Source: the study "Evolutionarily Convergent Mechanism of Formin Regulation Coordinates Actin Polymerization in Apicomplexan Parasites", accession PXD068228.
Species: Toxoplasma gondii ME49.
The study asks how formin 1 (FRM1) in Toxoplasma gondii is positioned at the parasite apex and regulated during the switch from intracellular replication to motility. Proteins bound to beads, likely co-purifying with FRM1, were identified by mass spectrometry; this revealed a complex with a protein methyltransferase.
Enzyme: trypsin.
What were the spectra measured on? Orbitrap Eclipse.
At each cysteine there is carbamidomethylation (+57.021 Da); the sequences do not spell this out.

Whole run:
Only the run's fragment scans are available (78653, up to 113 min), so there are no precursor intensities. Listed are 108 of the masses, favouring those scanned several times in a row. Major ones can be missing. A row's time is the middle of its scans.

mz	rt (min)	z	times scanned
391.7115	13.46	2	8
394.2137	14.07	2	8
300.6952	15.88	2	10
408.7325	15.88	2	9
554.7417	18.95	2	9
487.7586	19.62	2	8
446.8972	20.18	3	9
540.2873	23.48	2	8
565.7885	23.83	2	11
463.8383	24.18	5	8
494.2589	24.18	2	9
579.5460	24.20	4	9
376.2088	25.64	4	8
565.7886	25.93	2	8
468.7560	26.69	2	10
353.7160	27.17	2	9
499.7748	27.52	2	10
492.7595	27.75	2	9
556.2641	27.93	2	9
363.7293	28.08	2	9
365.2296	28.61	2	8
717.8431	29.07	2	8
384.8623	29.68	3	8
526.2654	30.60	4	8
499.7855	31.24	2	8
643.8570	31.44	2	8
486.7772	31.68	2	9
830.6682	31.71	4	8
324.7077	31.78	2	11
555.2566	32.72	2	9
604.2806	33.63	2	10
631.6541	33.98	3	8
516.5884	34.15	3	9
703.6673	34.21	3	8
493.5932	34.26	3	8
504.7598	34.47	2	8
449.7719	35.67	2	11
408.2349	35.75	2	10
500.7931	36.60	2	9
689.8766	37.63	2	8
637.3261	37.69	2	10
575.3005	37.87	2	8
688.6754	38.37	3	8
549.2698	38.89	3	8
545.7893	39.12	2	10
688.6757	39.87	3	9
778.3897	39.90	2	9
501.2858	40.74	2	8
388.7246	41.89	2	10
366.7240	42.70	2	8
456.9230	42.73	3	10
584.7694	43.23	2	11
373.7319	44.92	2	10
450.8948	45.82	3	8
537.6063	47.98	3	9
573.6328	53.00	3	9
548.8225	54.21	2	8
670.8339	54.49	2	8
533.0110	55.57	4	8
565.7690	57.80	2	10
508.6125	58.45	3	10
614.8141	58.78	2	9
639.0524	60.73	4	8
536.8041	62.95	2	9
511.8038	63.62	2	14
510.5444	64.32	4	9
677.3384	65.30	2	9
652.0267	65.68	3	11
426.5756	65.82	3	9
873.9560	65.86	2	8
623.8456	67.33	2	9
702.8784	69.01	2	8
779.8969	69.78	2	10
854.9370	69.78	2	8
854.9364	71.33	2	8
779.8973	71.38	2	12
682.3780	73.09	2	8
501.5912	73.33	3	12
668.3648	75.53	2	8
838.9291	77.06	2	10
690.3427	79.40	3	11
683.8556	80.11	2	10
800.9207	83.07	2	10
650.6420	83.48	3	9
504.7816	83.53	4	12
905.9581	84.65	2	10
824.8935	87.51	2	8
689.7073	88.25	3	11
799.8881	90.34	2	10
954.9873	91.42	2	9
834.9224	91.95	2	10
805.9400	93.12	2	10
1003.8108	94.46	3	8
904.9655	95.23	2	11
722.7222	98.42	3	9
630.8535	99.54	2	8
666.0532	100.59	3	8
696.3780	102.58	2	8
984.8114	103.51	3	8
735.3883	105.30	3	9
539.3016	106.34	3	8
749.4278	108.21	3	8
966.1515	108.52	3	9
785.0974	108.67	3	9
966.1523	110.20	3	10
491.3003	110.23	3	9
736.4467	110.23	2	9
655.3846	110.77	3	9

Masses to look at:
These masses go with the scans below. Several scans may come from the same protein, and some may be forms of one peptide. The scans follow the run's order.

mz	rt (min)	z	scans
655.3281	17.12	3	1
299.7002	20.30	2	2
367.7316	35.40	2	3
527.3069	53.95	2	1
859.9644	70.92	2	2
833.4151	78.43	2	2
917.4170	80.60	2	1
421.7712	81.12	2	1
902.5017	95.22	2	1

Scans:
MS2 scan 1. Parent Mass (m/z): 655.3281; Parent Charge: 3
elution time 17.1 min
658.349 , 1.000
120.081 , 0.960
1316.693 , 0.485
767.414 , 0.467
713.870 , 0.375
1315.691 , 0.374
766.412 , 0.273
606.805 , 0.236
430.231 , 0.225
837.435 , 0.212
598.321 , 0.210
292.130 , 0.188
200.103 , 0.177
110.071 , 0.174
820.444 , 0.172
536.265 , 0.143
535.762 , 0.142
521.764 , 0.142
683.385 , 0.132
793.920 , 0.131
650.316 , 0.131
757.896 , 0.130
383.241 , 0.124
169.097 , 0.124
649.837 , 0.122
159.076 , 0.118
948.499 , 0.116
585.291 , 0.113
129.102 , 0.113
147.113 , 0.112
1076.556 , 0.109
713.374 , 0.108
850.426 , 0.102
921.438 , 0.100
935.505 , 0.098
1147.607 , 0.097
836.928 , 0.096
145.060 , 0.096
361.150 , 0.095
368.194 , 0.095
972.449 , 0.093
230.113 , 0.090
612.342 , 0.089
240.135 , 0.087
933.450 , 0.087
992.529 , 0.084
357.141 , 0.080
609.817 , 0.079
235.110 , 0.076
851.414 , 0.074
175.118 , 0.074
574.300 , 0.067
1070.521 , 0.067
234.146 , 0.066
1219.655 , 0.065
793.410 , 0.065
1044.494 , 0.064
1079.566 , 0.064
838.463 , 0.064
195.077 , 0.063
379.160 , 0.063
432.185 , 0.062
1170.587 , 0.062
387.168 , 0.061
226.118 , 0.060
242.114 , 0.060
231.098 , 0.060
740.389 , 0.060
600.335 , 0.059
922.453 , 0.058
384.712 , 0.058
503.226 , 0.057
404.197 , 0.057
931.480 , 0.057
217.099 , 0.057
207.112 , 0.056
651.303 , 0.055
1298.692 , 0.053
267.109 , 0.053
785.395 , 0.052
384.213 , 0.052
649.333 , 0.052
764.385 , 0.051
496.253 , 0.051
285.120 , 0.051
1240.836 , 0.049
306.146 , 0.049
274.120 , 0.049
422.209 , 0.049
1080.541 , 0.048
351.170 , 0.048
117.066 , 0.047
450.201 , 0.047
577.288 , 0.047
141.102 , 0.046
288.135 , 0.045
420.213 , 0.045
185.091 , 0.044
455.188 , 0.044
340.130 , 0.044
Top candidate: SGFSAAQPAAQQHATQHVK
Probability: 0.99
Other candidates: none found
Annotated peaks: 110.071 (immonium H) | 117.066 (a2) | 120.081 (immonium F) | 129.102 (y1-H2O) | 141.102 (int PA-CO) | 145.060 (b2) | 147.113 (y1) | 159.076 (int SA) | 169.097 (int PA) | 200.103 (int AQ) | 207.112 (int FS-CO) | 217.099 (int FS-H2O) | 226.118 (int QP) | 230.113 (int TQ) | 235.110 (int FS) | 240.135 (int PAA) | 274.120 (b3-H2O) | 288.135 (int FSA-H2O) | 292.130 (b3) | 306.146 (int FSA) | 361.150 (b4-H2O) | 368.194 (int AAQP) | 379.160 (b4) | 383.241 (y3) | 432.185 (b5-H2O) | 450.201 (b5) | 496.253 (int PAAQQ) | 503.226 (b6-H2O) | 574.300 (y10^2) | 609.817 (y11^2) | 612.342 (y5) | 649.333 (prec-H2O^3) | 649.837 (y12-NH3^2) | 658.349 (y12^2) | 683.385 (y6) | 713.374 (y13-H2O^2) | 713.870 (y13-NH3^2) | 757.896 (y14^2) | 793.410 (y15^2) | 820.444 (y7) | 836.928 (y16^2) | 931.480 (y8-NH3) | 948.499 (y8) | 1076.556 (y9) | 1147.607 (y10) | 1315.691 (y12) | 1316.693 (y12 iso1)

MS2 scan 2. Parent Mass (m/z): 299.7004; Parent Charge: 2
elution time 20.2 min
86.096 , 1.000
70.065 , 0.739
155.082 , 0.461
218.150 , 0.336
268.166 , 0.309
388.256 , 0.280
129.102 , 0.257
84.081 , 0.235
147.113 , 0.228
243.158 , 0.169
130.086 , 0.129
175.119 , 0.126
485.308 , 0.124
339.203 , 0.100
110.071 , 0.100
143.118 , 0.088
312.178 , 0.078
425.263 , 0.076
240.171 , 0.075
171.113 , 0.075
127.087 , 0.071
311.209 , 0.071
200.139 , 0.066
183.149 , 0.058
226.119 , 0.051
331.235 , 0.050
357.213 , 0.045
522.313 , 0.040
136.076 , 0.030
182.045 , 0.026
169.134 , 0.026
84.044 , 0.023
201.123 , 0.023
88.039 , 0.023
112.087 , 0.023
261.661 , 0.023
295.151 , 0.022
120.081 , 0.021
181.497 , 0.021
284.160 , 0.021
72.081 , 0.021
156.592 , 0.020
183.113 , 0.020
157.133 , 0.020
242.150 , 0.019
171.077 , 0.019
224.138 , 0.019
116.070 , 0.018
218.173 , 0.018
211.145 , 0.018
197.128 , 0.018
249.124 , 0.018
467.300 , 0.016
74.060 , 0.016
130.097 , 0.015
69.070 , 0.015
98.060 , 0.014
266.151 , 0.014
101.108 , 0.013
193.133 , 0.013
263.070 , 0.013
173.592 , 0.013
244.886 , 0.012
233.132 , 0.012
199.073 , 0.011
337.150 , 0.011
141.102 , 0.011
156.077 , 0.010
Top candidate: unknown

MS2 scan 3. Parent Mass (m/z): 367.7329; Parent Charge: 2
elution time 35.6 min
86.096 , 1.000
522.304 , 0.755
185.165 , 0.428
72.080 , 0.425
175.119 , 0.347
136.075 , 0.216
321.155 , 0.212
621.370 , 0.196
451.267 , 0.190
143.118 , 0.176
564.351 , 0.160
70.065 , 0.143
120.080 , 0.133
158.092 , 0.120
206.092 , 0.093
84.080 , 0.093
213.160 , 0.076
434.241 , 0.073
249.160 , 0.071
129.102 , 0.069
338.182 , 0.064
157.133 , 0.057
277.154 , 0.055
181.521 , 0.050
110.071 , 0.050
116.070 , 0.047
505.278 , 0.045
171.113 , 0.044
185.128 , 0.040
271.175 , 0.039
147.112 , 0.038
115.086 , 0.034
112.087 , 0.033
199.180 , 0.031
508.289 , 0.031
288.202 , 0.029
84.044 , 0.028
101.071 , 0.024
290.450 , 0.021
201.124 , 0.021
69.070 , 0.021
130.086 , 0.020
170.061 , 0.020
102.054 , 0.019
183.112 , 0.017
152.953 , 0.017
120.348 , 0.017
Top candidate: unidentified

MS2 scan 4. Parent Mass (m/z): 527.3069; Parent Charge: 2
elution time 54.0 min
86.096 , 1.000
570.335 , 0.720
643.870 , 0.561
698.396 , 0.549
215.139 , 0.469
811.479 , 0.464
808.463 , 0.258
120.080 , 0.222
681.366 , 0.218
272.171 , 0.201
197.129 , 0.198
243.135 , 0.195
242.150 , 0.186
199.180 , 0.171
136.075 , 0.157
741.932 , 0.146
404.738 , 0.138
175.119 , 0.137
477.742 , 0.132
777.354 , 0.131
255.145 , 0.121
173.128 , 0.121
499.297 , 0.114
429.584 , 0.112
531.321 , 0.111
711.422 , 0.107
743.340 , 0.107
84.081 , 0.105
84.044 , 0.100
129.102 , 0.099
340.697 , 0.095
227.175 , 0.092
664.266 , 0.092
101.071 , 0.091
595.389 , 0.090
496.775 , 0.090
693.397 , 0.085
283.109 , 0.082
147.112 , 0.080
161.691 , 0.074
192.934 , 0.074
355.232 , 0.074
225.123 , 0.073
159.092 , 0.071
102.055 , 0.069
Top candidate: ELLQANLPR
Probability: 0.99
Other candidates: none found
Annotated peaks: 84.044 (immonium E-H2O) | 86.096 (immonium L/I) | 101.071 (immonium Q) | 102.055 (a1) | 175.119 (y1) | 199.180 (int LL-CO) | 215.139 (a2) | 225.123 (b2-H2O) | 227.175 (int LL) | 242.150 (int LQ) | 243.135 (b2) | 255.145 (y2-NH3) | 272.171 (y2) | 355.232 (int LLQ) | 499.297 (y4) | 570.335 (y5) | 681.366 (y6-NH3) | 698.396 (y6) | 811.479 (y7)

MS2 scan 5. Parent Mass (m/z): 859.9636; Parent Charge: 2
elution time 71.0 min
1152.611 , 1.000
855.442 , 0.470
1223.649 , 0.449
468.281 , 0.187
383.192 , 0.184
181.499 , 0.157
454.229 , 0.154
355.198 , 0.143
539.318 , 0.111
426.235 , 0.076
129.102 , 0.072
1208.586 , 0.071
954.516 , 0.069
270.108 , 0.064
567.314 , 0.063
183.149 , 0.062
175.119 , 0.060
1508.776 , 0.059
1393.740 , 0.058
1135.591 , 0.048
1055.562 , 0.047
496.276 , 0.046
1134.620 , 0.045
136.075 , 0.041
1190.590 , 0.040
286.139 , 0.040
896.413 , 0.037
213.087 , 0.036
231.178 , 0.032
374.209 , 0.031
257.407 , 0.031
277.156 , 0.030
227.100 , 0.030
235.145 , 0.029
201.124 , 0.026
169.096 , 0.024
Top candidate: LPDGIAPTVPLGGQGGNR
Probability: 0.99
Other candidates: none found
Annotated peaks: 169.096 (int AP) | 175.119 (y1) | 183.149 (a2) | 201.124 (int TV) | 213.087 (int PD) | 270.108 (int PDG) | 286.139 (int DGI) | 355.198 (a4) | 383.192 (b4) | 454.229 (int PDGIA) | 468.281 (a5) | 496.276 (b5) | 539.318 (a6) | 567.314 (b6) | 855.442 (y9) | 954.516 (y10) | 1055.562 (y11) | 1135.591 (y12-NH3) | 1152.611 (y12) | 1223.649 (y13) | 1508.776 (y16)

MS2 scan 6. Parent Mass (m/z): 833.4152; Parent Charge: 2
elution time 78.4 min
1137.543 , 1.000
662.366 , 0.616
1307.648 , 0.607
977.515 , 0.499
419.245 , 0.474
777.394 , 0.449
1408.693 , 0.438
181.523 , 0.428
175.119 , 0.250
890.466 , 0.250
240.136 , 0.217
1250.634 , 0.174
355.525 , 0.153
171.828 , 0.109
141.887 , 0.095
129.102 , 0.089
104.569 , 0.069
Top candidate: GTVTGLCSIDGSVPFR
Probability: 0.99
Other candidates: none found
Annotated peaks: 175.119 (y1) | 240.136 (b3-H2O) | 419.245 (y3) | 662.366 (y6) | 777.394 (y7) | 890.466 (y8) | 977.515 (y9) | 1137.543 (y10) | 1250.634 (y11) | 1307.648 (y12) | 1408.693 (y13)

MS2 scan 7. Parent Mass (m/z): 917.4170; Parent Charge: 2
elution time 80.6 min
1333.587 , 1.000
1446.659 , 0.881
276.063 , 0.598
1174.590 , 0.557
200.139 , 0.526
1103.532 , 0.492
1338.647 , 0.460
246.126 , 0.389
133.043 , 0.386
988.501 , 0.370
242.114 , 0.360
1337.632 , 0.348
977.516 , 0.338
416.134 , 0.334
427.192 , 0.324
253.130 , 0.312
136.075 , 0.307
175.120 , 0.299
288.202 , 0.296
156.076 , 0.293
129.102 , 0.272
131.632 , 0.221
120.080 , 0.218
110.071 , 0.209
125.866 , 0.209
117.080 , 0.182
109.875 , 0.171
Top candidate: NLCLDDDDDEEVLLR
Probability: 0.90
Other candidates: none found
Annotated peaks: 133.043 (immonium C(cam)) | 175.120 (y1) | 200.139 (a2) | 288.202 (y2) | 988.501 (y8) | 1103.532 (y9) | 1333.587 (y11) | 1446.659 (y12)

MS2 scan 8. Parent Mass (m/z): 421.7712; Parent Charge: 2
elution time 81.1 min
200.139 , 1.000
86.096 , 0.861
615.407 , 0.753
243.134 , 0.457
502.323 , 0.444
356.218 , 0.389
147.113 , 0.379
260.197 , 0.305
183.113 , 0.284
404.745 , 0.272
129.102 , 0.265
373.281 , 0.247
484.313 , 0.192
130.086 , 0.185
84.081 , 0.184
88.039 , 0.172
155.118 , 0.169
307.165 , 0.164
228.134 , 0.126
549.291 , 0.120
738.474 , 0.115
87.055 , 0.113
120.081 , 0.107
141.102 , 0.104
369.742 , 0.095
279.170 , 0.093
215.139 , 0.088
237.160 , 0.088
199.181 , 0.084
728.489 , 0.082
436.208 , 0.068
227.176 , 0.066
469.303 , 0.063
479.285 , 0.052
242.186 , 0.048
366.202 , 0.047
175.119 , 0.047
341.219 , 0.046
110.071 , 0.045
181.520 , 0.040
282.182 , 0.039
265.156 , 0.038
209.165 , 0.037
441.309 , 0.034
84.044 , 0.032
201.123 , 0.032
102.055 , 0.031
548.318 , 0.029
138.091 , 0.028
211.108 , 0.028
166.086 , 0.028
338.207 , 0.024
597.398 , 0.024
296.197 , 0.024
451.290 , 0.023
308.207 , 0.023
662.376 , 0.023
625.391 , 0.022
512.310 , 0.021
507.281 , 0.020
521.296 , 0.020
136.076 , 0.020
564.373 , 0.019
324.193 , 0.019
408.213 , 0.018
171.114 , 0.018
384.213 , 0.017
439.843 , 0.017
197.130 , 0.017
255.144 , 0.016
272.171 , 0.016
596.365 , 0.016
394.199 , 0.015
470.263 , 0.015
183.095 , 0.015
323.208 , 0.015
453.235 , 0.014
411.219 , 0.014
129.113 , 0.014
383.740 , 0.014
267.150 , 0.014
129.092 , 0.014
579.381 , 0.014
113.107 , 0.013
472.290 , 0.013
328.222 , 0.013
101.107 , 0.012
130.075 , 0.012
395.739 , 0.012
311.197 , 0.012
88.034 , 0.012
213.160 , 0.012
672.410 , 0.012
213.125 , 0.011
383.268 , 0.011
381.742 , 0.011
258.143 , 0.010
Top candidate: NLLELLK
Probability: 0.99
Other candidates: none found
Annotated peaks: 84.044 (immonium E-H2O) | 84.081 (immonium K-NH3) | 86.096 (immonium L/I) | 87.055 (a1) | 101.107 (immonium K) | 102.055 (immonium E) | 129.102 (y1-H2O) | 130.086 (y1-NH3) | 147.113 (y1) | 199.181 (int LL-CO) | 200.139 (a2) | 211.108 (b2-NH3) | 215.139 (int LE-CO) | 227.176 (int LL) | 228.134 (b2) | 242.186 (y2-H2O) | 243.134 (int LE) | 260.197 (y2) | 308.207 (y5^2) | 323.208 (b3-H2O) | 324.193 (b3-NH3) | 338.207 (int LLE-H2O) | 341.219 (b3) | 356.218 (int LLE) | 373.281 (y3) | 453.235 (b4-NH3) | 469.303 (int LLEL) | 470.263 (b4) | 484.313 (y4-H2O) | 502.323 (y4) | 597.398 (y5-H2O) | 615.407 (y5) | 728.489 (y6)

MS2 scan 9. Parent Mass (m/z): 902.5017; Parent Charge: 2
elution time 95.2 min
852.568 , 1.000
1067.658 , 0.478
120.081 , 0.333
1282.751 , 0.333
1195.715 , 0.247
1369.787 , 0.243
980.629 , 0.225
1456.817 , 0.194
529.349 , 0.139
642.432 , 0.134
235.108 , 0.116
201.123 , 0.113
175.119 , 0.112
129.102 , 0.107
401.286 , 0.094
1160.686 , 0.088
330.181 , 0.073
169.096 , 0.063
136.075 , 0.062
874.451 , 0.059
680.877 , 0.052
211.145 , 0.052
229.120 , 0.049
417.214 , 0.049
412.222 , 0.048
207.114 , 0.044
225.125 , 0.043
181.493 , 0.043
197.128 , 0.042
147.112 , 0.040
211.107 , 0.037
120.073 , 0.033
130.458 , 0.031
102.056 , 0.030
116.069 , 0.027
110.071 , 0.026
Top candidate: LSFSSSQSQPLLQILR
Probability: 0.99
Other candidates: none found
Annotated peaks: 120.081 (immonium F) | 175.119 (y1) | 201.123 (b2) | 207.114 (int SF-CO) | 211.145 (int PL) | 235.108 (int SF) | 330.181 (b3-H2O) | 401.286 (y3) | 417.214 (b4-H2O) | 529.349 (y4) | 642.432 (y5) | 852.568 (y7) | 980.629 (y8) | 1067.658 (y9) | 1195.715 (y10) | 1282.751 (y11) | 1369.787 (y12) | 1456.817 (y13)

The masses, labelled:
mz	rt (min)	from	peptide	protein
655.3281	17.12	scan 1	SGFSAAQPAAQQHATQHVK	XRN 5'-3' exonuclease N-terminus protein (A0A125YXQ5)
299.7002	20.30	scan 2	unlabelled	-
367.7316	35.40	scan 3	unlabelled	-
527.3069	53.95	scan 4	ELLQANLPR	XRN 5'-3' exonuclease N-terminus protein (A0A125YXQ5)
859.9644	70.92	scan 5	LPDGIAPTVPLGGQGGNR	XRN 5'-3' exonuclease N-terminus protein (A0A125YXQ5)
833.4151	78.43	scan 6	GTVTGLCSIDGSVPFR	XRN 5'-3' exonuclease N-terminus protein (A0A125YXQ5)
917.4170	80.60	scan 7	NLCLDDDDDEEVLLR	XRN 5'-3' exonuclease N-terminus protein (A0A125YXQ5)
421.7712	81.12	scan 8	NLLELLK	XRN 5'-3' exonuclease N-terminus protein (A0A125YXQ5)
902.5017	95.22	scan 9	LSFSSSQSQPLLQILR	XRN 5'-3' exonuclease N-terminus protein (A0A125YXQ5)

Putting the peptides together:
- Scans 1, 4, 5, 6, 7, 8 and 9: 7 peptides of XRN 5'-3' exonuclease N-terminus protein (TGME49_242830, A0A125YXQ5). These scans cover residues 1495-1510, 1689-1704, 1736-1754, 1777-1794, 1925-1931, 1934-1942 and 1964-1978 of its 2042 residues.